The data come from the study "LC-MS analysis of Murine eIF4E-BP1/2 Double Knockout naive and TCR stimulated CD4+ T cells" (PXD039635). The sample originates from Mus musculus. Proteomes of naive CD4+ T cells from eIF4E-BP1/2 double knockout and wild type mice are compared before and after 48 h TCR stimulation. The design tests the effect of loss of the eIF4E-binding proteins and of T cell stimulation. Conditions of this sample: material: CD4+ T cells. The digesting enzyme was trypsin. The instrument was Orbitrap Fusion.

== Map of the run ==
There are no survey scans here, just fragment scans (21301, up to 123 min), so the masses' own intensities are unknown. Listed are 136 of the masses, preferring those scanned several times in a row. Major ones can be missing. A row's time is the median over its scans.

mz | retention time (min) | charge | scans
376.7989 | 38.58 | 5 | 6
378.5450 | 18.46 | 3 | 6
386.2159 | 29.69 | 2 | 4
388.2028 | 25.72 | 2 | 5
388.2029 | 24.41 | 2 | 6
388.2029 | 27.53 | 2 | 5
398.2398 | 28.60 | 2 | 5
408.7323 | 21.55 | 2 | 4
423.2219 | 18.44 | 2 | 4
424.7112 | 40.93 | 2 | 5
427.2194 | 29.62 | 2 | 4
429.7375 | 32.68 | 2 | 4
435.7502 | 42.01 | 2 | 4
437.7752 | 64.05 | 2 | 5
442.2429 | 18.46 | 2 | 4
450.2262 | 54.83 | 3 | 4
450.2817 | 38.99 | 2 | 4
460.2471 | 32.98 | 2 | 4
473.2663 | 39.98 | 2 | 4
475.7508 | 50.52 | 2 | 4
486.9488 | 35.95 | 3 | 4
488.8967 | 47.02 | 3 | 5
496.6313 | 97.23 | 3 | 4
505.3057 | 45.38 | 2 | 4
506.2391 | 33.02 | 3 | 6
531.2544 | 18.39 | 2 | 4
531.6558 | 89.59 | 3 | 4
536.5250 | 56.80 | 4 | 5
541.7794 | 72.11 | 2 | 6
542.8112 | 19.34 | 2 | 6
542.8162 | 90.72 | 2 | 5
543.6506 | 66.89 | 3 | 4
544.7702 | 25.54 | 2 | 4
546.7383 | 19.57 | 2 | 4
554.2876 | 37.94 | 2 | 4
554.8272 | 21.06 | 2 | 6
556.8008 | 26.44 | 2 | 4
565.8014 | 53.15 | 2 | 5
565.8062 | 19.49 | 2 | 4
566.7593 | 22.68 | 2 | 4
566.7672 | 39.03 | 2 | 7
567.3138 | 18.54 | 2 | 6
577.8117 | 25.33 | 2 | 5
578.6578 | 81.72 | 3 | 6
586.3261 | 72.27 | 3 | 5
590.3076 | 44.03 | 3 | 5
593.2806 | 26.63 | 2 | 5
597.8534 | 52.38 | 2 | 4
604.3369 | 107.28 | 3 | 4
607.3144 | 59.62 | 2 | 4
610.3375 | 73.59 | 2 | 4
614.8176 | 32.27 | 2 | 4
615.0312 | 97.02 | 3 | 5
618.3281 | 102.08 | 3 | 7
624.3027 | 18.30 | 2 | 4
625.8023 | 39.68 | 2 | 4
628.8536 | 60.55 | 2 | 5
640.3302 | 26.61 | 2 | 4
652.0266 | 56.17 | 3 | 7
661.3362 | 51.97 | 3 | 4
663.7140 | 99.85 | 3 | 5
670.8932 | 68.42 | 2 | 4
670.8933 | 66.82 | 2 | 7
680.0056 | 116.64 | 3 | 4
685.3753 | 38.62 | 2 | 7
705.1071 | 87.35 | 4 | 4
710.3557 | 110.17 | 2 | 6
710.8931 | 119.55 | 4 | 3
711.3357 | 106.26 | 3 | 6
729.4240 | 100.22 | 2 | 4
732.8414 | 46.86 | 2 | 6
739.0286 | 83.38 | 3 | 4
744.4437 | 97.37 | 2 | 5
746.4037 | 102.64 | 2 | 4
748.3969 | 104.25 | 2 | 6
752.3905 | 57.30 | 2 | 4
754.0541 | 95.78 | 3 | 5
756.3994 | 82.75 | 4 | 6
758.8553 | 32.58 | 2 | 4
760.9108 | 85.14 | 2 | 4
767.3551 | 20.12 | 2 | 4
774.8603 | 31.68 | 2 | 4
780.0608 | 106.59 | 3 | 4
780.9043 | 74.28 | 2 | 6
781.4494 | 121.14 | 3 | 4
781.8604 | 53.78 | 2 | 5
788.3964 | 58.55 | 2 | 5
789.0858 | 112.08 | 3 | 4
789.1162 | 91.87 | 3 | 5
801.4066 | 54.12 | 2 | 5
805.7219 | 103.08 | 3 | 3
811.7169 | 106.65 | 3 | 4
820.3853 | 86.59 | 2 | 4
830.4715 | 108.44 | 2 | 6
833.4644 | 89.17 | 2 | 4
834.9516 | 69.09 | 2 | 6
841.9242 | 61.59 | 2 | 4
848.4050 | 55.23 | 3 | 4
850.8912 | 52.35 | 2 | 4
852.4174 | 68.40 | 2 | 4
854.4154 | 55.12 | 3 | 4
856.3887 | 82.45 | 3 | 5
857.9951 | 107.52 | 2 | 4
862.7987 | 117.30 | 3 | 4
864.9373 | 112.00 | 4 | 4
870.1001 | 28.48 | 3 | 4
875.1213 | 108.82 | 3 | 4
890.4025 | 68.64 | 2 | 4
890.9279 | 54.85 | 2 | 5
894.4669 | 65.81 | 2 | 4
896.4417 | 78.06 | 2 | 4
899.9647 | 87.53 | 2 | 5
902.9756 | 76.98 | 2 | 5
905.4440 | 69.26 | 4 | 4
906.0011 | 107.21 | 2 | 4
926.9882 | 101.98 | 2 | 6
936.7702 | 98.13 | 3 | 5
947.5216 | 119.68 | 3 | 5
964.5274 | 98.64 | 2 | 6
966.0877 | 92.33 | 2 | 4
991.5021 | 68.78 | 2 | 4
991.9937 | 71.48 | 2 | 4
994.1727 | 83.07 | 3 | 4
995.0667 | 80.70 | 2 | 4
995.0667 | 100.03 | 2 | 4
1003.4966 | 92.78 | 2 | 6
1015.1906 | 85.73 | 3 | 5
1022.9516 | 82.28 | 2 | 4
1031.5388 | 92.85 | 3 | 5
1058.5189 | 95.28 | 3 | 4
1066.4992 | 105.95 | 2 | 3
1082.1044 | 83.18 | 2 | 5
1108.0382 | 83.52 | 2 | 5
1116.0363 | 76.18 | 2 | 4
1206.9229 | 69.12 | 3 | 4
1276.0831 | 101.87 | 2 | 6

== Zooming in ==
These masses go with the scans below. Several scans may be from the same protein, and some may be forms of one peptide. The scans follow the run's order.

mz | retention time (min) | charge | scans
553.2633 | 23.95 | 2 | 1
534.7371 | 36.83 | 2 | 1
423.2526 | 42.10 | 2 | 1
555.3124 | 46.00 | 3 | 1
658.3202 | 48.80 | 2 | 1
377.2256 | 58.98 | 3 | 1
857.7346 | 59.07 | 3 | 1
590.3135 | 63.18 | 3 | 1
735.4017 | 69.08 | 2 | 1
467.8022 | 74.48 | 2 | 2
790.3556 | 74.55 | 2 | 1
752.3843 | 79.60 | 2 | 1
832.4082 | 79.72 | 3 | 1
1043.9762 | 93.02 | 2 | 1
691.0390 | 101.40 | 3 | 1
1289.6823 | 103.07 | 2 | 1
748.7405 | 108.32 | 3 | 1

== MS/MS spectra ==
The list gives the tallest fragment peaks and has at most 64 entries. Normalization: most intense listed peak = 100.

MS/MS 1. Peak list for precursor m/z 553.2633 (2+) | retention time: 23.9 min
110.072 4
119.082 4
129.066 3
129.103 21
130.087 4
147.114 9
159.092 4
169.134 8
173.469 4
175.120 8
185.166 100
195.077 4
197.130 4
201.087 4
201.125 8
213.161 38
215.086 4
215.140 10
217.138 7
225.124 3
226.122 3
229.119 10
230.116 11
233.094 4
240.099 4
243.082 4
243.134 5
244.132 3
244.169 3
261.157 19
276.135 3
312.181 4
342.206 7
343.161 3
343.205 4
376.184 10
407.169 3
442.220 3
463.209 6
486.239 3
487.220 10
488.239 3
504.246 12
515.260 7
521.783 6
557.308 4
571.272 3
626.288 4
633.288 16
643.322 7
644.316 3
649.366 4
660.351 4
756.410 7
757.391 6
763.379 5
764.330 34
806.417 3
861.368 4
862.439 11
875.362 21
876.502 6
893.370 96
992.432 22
Explained peaks:
ion	m/z
y(1) +K	147.11
y(2) +N	261.16
y(3) +D	376.18
y(4) +Q	504.25
y(5) +E	633.29
y(6) +M	764.33
y(7) +E	893.37
y(8) +V	992.43
b(2) +IV	213.16
b(3) +E	342.21
y(1)-H2O	129.10
y(1)-NH3	130.09
y(2)-NH3	244.13
y(4)-H2O	486.24
y(4)-NH3	487.22
y(7)-H2O	875.36
a(2)	185.17
VE-CO internal	201.13
VE internal	229.12
Ranking:
- IVEMEQDNK - 0.99
Protein: Rho GTPase-activating protein 45 (Arhgap45, Q3TBD2)

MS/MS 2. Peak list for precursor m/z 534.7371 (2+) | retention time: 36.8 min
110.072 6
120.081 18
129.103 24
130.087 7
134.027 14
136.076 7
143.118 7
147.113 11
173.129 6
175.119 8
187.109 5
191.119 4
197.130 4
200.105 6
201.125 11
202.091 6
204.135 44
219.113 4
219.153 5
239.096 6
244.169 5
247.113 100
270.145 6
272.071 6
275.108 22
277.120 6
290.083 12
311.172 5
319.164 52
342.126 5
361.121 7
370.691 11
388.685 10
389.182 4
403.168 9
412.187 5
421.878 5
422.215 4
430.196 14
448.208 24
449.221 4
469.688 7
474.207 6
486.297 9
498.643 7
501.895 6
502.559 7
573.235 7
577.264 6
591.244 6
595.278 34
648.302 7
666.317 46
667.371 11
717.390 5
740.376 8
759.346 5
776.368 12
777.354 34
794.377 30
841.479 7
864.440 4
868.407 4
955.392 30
Explained peaks:
ion	m/z
y(1) +K	147.11
y(2) +G	204.14
y(3) +N[+0.9840]	319.16
y(4) +E	448.21
y(5) +F	595.28
y(6) +A	666.32
y(7) +Q	794.38
y(8) +C[+58.0055]	955.39
b(2) +LC[+58.0055]	275.11
b(3) +Q	403.17
b(4) +A	474.21
y(1)-H2O	129.10
y(1)-NH3	130.09
y(2)-NH3	187.11
y(4)-H2O	430.20
y(5)-H2O	577.26
y(6)-H2O	648.30
y(7)-H2O	776.37
y(7)-NH3	777.35
y(7)-H2O++	388.69
y(7)-NH3++	389.18
y(8)-NH3++	469.69
a(2)	247.11
AF-CO internal	191.12
QA internal	200.11
AF internal	219.11
FE internal	277.12
C[+58.0055]Q internal	290.08
C[+58.0055]QA internal	361.12
immonium F	120.08
Ranking:
- LC[+58.0055]QAFEN[+0.9840]GK - 0.99
Protein: Rho GTPase-activating protein 45 (Arhgap45, Q3TBD2)

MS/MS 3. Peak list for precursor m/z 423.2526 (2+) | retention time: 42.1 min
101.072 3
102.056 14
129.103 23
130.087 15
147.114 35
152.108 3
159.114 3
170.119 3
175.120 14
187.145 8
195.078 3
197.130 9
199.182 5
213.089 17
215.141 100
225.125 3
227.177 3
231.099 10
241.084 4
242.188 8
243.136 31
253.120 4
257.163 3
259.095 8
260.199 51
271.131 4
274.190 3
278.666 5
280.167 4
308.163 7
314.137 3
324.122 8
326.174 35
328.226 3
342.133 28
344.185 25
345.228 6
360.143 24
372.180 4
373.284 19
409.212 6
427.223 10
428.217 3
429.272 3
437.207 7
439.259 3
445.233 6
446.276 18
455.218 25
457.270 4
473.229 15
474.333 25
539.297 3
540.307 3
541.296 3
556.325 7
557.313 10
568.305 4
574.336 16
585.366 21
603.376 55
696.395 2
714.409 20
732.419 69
Explained peaks:
ion	m/z
y(1) +K	147.11
y(2) +L	260.20
y(3) +L	373.28
y(4) +T	474.33
y(5) +E	603.38
y(6) +E	732.42
b(2) +LE	243.14
b(3) +E	372.18
b(4) +T	473.23
y(1)-H2O	129.10
y(1)-NH3	130.09
y(2)-H2O	242.19
y(5)-H2O	585.37
y(6)-H2O	714.41
b(2)-H2O	225.13
b(4)-H2O	455.22
b(5)-H2O	568.31
a(2)	215.14
a(3)	344.19
a(4)	445.23
LL-CO internal	199.18
ET-H2O internal	213.09
LL internal	227.18
ET internal	231.10
EE-H2O internal	241.08
EE internal	259.10
TLL internal	328.23
EET-H2O internal	342.13
EET internal	360.14
ETLL internal	457.27
immonium E	102.06
Ranking:
- LEETLLK - 0.99
Protein: Interferon gamma inducible protein 47 (Ifi47, Q99M59)

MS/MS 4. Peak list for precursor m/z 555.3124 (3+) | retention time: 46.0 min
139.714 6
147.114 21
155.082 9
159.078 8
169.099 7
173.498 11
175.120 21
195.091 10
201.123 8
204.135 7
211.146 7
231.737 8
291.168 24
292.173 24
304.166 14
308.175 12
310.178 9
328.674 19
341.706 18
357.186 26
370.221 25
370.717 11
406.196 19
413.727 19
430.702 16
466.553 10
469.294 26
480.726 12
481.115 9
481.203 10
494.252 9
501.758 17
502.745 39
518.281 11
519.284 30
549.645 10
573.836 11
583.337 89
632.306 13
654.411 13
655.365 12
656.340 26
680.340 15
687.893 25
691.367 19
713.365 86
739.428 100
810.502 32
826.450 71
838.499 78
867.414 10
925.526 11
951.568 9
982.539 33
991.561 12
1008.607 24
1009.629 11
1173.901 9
Explained peaks:
ion	m/z
y(1) +K	147.11
y(2) +G	204.14
y(3) +S	291.17
y(4) +D	406.20
y(5) +I	519.28
y(6) +H	656.34
y(6)++	328.67
y(7) +G	713.37
y(7)++	357.19
y(8) +L	826.45
y(8)++	413.73
y(9) +V	925.53
y(10) +G	982.54
b(3) +RVN	370.22
b(4) +V	469.29
b(5) +N	583.34
b(5)++	292.17
b(6)++ +V	341.71
b(7) +G	739.43
b(8) +V	838.50
b(9) +L	951.57
b(10) +G	1008.61
y(4)-NH3++	195.09
b(10)-NH3	991.56
a(8)	810.50
prec-NH3+++	549.65
LGH internal	308.18
Ranking:
- RVNVNVGVLGHIDSGK - 0.99
Protein: Selenocysteine-specific elongation factor (Eefsec, Q9JHW4)

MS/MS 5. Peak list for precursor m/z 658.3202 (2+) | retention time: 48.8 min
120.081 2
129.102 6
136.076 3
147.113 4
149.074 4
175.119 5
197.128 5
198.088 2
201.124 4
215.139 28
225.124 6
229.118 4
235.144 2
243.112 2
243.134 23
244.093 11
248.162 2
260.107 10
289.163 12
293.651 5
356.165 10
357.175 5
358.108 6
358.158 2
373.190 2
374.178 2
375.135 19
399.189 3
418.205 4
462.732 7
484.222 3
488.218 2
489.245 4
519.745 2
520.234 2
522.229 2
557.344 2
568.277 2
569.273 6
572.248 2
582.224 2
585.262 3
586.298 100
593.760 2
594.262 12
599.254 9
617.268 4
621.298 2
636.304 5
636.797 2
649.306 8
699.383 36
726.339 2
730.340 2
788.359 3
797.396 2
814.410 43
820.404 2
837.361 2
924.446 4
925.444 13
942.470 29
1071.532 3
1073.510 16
Explained peaks:
ion	m/z
y(1) +R	175.12
y(2) +N	289.16
y(3) +E	418.21
y(4) +A	489.25
y(5) +P	586.30
y(5)++	293.65
y(6) +L	699.38
y(7) +D	814.41
y(8) +Q	942.47
y(9) +M	1073.51
b(2) +EL	243.13
b(3) +M	374.18
b(5) +QD	617.27
b(6) +L	730.34
y(5)-H2O	568.28
y(5)-NH3	569.27
y(7)-NH3	797.40
y(7)-NH3++	399.19
y(8)-H2O	924.45
y(8)-NH3	925.44
y(8)-H2O++	462.73
b(2)-H2O	225.12
b(3)-H2O	356.17
b(4)-H2O	484.22
b(5)-H2O	599.25
a(2)	215.14
prec-H2O++	649.31
DL-CO internal	201.12
DL internal	229.12
QD internal	244.09
MQ internal	260.11
LMQ internal	373.19
MQD internal	375.14
LMQD internal	488.22
Ranking:
- ELMQDLPAENR - 0.99
Protein: Rho GTPase-activating protein 45 (Arhgap45, Q3TBD2)

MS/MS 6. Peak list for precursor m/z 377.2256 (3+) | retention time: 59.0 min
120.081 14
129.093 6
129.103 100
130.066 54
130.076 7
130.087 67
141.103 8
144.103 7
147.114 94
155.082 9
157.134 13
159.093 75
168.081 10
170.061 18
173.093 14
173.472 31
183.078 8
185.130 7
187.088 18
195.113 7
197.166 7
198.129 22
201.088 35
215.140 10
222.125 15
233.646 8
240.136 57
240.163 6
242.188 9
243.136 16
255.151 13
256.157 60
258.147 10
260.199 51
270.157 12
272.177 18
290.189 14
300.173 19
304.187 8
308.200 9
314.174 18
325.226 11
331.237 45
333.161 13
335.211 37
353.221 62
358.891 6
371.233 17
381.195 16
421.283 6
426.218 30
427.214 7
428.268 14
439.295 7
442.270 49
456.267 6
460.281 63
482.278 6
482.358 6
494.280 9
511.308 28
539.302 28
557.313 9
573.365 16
Explained peaks:
ion	m/z
y(1) +K	147.11
y(2) +L	260.20
y(3) +A	331.24
y(4) +E	460.28
y(5) +L	573.37
b(2) +EK	258.15
b(3) +I	371.23
b(4) +W	557.31
y(1)-H2O	129.10
y(1)-NH3	130.09
y(2)-H2O	242.19
y(4)-H2O	442.27
b(2)-H2O	240.14
b(3)-H2O	353.22
b(4)-H2O	539.30
b(4)-H2O++	270.16
AL-CO internal	157.13
EA-CO internal	173.09
EA-H2O internal	183.08
AL internal	185.13
EA internal	201.09
LE-CO internal	215.14
LE internal	243.14
IW-CO internal	272.18
IW internal	300.17
LEA internal	314.17
KIW internal	428.27
immonium W	159.09
Ranking:
- EKIWLEALK - 0.99
Protein: Interferon gamma inducible protein 47 (Ifi47, Q99M59)

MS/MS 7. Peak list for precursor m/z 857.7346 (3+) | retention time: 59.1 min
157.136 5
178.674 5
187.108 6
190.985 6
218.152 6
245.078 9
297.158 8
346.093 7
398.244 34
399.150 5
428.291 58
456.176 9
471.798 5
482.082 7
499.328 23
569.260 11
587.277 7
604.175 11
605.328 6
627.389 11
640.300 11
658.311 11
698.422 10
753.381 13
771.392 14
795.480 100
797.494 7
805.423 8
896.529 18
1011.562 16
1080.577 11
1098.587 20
Explained peaks:
ion	m/z
y(2) +AK	218.15
y(4) +PL	428.29
y(5) +A	499.33
y(6) +Q	627.39
y(7) +A	698.42
y(8) +P	795.48
y(8)++	398.24
y(9) +T	896.53
y(10) +D	1011.56
y(11) +S	1098.59
b(6)	587.28
b(7) +A	658.31
b(8) +L	771.39
y(11)-H2O	1080.58
b(6)-H2O	569.26
b(7)-H2O	640.30
b(8)-H2O	753.38
a(2)	157.14
ED internal	245.08
PAQ internal	297.16
DDD internal	346.09
Ranking:
- LASEDAALVDDDEESDTPAQAPLAK - 0.99
Protein: Coiled-coil and C2 domain-containing protein 1B (Cc2d1b, Q8BRN9)

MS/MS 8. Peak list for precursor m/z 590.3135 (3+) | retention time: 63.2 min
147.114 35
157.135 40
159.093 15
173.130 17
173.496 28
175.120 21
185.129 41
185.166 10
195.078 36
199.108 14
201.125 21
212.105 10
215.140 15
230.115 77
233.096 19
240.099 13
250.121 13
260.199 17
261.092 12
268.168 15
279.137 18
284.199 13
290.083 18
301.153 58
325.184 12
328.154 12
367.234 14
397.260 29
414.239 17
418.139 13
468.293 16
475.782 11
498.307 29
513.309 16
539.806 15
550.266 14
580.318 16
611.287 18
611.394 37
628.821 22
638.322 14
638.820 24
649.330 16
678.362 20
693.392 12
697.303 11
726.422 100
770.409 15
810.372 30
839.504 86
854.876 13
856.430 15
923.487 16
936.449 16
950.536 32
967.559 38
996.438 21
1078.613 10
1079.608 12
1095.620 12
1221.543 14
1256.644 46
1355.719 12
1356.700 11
Explained peaks:
ion	m/z
y(1) +K	147.11
y(2) +L	260.20
y(3) +H	397.26
y(4) +T	498.31
y(5) +L	611.39
y(6) +D	726.42
y(7) +L	839.50
y(8) +Q	967.56
y(9) +Q	1095.62
y(10) +C[+58.0055]	1256.64
y(10)++	628.82
y(11) +V	1355.72
y(11)++	678.36
y(13)++ +AI	770.41
b(2) +TQ	230.12
b(3) +A	301.15
b(4) +I	414.24
b(5) +V	513.31
y(8)-NH3	950.54
y(9)-NH3	1078.61
y(9)-NH3++	539.81
b(2)-H2O	212.11
AI-CO internal	157.14
AI internal	185.13
LT internal	215.14
VC[+58.0055]-CO internal	233.10
VC[+58.0055] internal	261.09
AIV internal	284.20
C[+58.0055]Q internal	290.08
C[+58.0055]QQ internal	418.14
y(9)-NH3 isotope	1079.61
Ranking:
- TQAIVC[+58.0055]QQLDLTHLK - 0.99
Protein: ATP-binding cassette sub-family E member 1 (Abce1, P61222)

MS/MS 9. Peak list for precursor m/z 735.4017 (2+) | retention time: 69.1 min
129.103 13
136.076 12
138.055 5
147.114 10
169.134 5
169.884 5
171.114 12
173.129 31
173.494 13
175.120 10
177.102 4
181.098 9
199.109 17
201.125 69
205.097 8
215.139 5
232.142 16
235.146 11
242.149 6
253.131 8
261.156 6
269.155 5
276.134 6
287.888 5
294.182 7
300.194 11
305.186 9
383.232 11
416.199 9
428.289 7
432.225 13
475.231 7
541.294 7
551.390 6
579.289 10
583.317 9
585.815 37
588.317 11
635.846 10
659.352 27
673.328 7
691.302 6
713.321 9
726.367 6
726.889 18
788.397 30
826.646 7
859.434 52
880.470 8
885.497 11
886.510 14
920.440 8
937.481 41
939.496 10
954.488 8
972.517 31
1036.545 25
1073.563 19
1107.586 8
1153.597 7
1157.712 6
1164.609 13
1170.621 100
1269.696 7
Explained peaks:
ion	m/z
y(1) +R	175.12
y(2) +G	232.14
y(4) +QD	475.23
y(5) +I	588.32
y(6) +A	659.35
y(7) +E	788.40
y(8) +A	859.43
y(9) +L	972.52
y(10) +T	1073.56
y(11) +P	1170.62
y(11)++	585.82
y(12) +V	1269.70
b(2) +TV	201.13
b(3) +V	300.19
y(11)-NH3	1153.60
a(2)	173.13
prec-NH3++	726.89
PT-CO internal	171.11
PT-H2O internal	181.10
PT internal	199.11
TL internal	215.14
PTLA internal	383.23
PTLAEA internal	583.32
Ranking:
- TVVPTLAEAIQDGR - 0.99
Protein: DNA fragmentation factor subunit beta (Dffb, O54788)

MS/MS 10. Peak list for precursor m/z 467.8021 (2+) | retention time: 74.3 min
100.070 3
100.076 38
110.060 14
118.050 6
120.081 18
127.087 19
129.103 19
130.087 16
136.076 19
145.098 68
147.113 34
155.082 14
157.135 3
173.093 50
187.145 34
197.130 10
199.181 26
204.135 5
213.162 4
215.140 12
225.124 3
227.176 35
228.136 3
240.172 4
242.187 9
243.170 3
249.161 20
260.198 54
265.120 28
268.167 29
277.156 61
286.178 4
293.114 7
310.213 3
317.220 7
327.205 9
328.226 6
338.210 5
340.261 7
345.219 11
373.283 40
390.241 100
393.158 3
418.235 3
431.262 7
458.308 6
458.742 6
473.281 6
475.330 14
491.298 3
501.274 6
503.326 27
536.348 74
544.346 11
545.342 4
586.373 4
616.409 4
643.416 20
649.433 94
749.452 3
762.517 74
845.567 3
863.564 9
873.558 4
Explained peaks:
ion	m/z
y(1) +K	147.11
y(2) +L	260.20
y(3) +L	373.28
y(4) +Y	536.35
y(5) +L	649.43
y(6) +L	762.52
y(7) +T	863.56
b(2) +AT	173.09
b(3) +L	286.18
y(1)-H2O	129.10
y(1)-NH3	130.09
y(2)-H2O	242.19
y(2)-NH3	243.17
b(2)-H2O	155.08
b(3)-H2O	268.17
a(2)	145.10
TL-CO internal	187.15
TL-H2O internal	197.13
LL-CO internal	199.18
TL internal	215.14
LL internal	227.18
LY-CO internal	249.16
LY internal	277.16
TLL-H2O internal	310.21
TLL internal	328.23
LLY internal	390.24
LLYL internal	503.33
immonium Y	136.08
Ranking:
- ATLLYLLK - 0.99
Protein: Rho GTPase-activating protein 45 (Arhgap45, Q3TBD2)

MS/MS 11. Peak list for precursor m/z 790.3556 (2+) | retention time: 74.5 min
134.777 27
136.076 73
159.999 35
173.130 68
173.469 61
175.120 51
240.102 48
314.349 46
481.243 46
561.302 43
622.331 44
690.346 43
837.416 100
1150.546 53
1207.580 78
Explained peaks:
ion	m/z
y(1) +R	175.12
y(5)	561.30
y(6) +E	690.35
y(7) +F	837.42
y(10) +PSW	1207.58
b(2)-H2O	240.10
Ranking:
- EQDPSWFEGLESR - 0.90
Protein: DNA fragmentation factor subunit beta (Dffb, O54788)

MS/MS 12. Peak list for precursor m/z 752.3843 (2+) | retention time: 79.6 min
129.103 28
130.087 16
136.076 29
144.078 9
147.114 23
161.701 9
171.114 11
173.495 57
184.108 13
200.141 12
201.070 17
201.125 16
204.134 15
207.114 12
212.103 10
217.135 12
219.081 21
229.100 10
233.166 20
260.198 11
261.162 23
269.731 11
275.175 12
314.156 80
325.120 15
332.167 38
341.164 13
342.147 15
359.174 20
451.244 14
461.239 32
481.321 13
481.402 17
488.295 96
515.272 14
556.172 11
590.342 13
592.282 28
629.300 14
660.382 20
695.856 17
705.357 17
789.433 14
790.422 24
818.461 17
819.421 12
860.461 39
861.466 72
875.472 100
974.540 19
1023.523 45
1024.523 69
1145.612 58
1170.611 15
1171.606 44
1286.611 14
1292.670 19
Explained peaks:
ion	m/z
y(1) +K	147.11
y(2) +G	204.13
y(3) +A	275.18
y(5) +GE	461.24
y(6) +M	592.28
y(7) +L	705.36
y(8) +L	818.46
y(9) +G	875.47
y(10) +V	974.54
y(12) +GN	1145.61
y(13) +F	1292.67
b(2) +NP	212.10
b(3) +F	359.17
b(6) +GNV	629.30
y(1)-H2O	129.10
y(1)-NH3	130.09
b(3)-H2O	341.16
b(3)-NH3	342.15
a(2)	184.11
Ranking:
- NPFGNVGLLMGEAGK - 0.99
Protein: Very long-chain specific acyl-CoA dehydrogenase, mitochondrial (Acadvl, P50544)

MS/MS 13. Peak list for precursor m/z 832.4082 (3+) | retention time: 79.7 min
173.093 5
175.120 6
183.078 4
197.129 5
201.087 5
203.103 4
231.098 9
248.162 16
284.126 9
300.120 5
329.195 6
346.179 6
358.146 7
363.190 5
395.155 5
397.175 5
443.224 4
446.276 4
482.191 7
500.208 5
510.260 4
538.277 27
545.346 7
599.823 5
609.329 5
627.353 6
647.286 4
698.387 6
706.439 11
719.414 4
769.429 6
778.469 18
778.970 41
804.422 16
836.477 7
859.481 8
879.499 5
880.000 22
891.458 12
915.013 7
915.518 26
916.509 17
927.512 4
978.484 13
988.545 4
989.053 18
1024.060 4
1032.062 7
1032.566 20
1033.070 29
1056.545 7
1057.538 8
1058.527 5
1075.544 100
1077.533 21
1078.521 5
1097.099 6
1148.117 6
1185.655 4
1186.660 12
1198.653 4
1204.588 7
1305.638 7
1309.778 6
Explained peaks:
ion	m/z
y(1) +R	175.12
y(4) +ASI	446.28
y(5) +V	545.35
y(8) +GSD	804.42
y(9) +S	891.46
y(10) +S	978.48
y(11) +P	1075.54
y(11)++	538.28
y(12) +E	1204.59
y(13) +T	1305.64
b(5)	443.22
b(7) +AL	627.35
b(8) +A	698.39
b(9) +A	769.43
y(11)-H2O	1057.54
y(11)-NH3	1058.53
Ranking:
- VASGQALAAFC[+58.0055]LTEPSSGSDVASIR - 0.99
Protein: Very long-chain specific acyl-CoA dehydrogenase, mitochondrial (Acadvl, P50544)

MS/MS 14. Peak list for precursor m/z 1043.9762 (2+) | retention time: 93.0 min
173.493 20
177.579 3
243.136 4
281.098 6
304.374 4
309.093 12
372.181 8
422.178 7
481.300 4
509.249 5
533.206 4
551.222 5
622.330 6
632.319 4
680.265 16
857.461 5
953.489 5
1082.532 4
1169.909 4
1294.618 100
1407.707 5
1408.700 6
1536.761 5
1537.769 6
Explained peaks:
ion	m/z
y(4)	509.25
y(5) +I	622.33
y(8) +TMV	953.49
y(9) +E	1082.53
y(11) +PD	1294.62
y(12) +I	1407.71
y(13) +E	1536.76
b(2) +C[+58.0055]F	309.09
b(3) +I	422.18
b(4) +E	551.22
b(5) +E	680.27
b(4)-H2O	533.21
a(2)	281.10
IE internal	243.14
IEE internal	372.18
y(12) isotope	1408.70
y(13) isotope	1537.77
Ranking:
- C[+58.0055]FIEEIPDETMVIGNYR - 0.99
Protein: Transmembrane emp24 domain-containing protein 9 (Tmed9, Q99KF1) (or a close relative)

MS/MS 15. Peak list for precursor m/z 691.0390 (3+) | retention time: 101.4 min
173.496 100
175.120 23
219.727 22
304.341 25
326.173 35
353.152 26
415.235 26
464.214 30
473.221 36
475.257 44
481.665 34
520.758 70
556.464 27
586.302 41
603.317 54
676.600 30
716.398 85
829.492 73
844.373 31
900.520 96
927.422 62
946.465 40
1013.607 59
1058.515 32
Explained peaks:
ion	m/z
y(5)	475.26
y(6) +Q	603.32
y(7) +L	716.40
y(8) +L	829.49
y(8)++	415.24
y(9) +A	900.52
y(10) +L	1013.61
b(8)	844.37
b(10) +TL	1058.52
b(9)-H2O	927.42
Ranking:
- QSNNASLETLLALLQAEGAK - 0.90
Protein: Vacuolar protein sorting-associated protein 37B (Vps37b, Q8R0J7)

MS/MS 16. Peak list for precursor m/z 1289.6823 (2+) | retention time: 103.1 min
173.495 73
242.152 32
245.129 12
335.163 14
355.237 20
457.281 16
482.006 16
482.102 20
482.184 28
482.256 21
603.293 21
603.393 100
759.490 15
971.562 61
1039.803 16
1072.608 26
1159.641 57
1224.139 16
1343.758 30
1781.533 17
Explained peaks:
ion	m/z
y(5)	603.39
y(7) +GV	759.49
y(9) +PD	971.56
y(10) +T	1072.61
y(11) +S	1159.64
y(13) +AL	1343.76
b(2) +LQ	242.15
b(3) +L	355.24
y(23)-H2O++	1224.14
PF internal	245.13
VPFI internal	457.28
Ranking:
- LQLFGQDFSQAALSTPDGVPFIVK - 0.90
Protein: Rho GTPase-activating protein 45 (Arhgap45, Q3TBD2)

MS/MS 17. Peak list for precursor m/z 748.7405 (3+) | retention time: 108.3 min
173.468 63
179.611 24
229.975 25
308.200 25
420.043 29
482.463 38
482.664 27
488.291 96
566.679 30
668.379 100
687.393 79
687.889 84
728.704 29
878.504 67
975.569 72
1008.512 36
Explained peaks:
ion	m/z
y(6)	668.38
y(8) +PI	878.50
y(9) +P	975.57
y(9)++	488.29
y(13)++	687.39
PPI internal	308.20
y(13)++ isotope	687.89
Ranking:
- VDFAELPVPPGFPPIPGLEPR - 0.60
Protein: Coiled-coil and C2 domain-containing protein 1B (Cc2d1b, Q8BRN9), if the peptide is right

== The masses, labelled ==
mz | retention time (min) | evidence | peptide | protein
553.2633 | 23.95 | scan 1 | IVEMEQDNK | Arhgap45
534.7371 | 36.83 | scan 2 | LC[+58.0055]QAFEN[+0.9840]GK | Arhgap45
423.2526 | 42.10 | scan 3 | LEETLLK | Ifi47
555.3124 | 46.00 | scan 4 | RVNVNVGVLGHIDSGK | Eefsec
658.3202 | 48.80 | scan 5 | ELMQDLPAENR | Arhgap45
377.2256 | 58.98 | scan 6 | EKIWLEALK | Ifi47
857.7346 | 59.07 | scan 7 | LASEDAALVDDDEESDTPAQAPLAK | Cc2d1b
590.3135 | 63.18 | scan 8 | TQAIVC[+58.0055]QQLDLTHLK | Abce1
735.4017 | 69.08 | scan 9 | TVVPTLAEAIQDGR | Dffb
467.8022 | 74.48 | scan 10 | ATLLYLLK | Arhgap45
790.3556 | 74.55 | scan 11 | EQDPSWFEGLESR | Dffb
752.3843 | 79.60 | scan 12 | NPFGNVGLLMGEAGK | Acadvl
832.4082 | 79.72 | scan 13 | VASGQALAAFC[+58.0055]LTEPSSGSDVASIR | Acadvl
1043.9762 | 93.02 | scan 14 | C[+58.0055]FIEEIPDETMVIGNYR | Tmed9 (or a close relative)
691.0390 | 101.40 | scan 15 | QSNNASLETLLALLQAEGAK | Vps37b
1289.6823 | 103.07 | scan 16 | LQLFGQDFSQAALSTPDGVPFIVK | Arhgap45
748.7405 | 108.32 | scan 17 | VDFAELPVPPGFPPIPGLEPR (uncertain) | Cc2d1b, if the peptide is right

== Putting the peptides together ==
- Scans 1, 2, 5, 10 and 16: 5 peptides of Rho GTPase-activating protein 45 (Arhgap45, Q3TBD2). These scans cover residues 753-776, 805-813, 890-908 and 913-921 of its 1116 residues.
- Scans 3 and 6: 2 peptides of Interferon gamma inducible protein 47 (Ifi47, Q99M59). These scans cover residues 248-254 and 285-293 of its 420 residues.
- Scans 9 and 11: 2 peptides of DNA fragmentation factor subunit beta (Dffb, O54788). These scans cover residues 139-151 and 270-283 of its 344 residues.
- Scans 12 and 13: 2 peptides of Very long-chain specific acyl-CoA dehydrogenase, mitochondrial (Acadvl, P50544). These scans cover residues 206-230 and 494-508 of its 656 residues.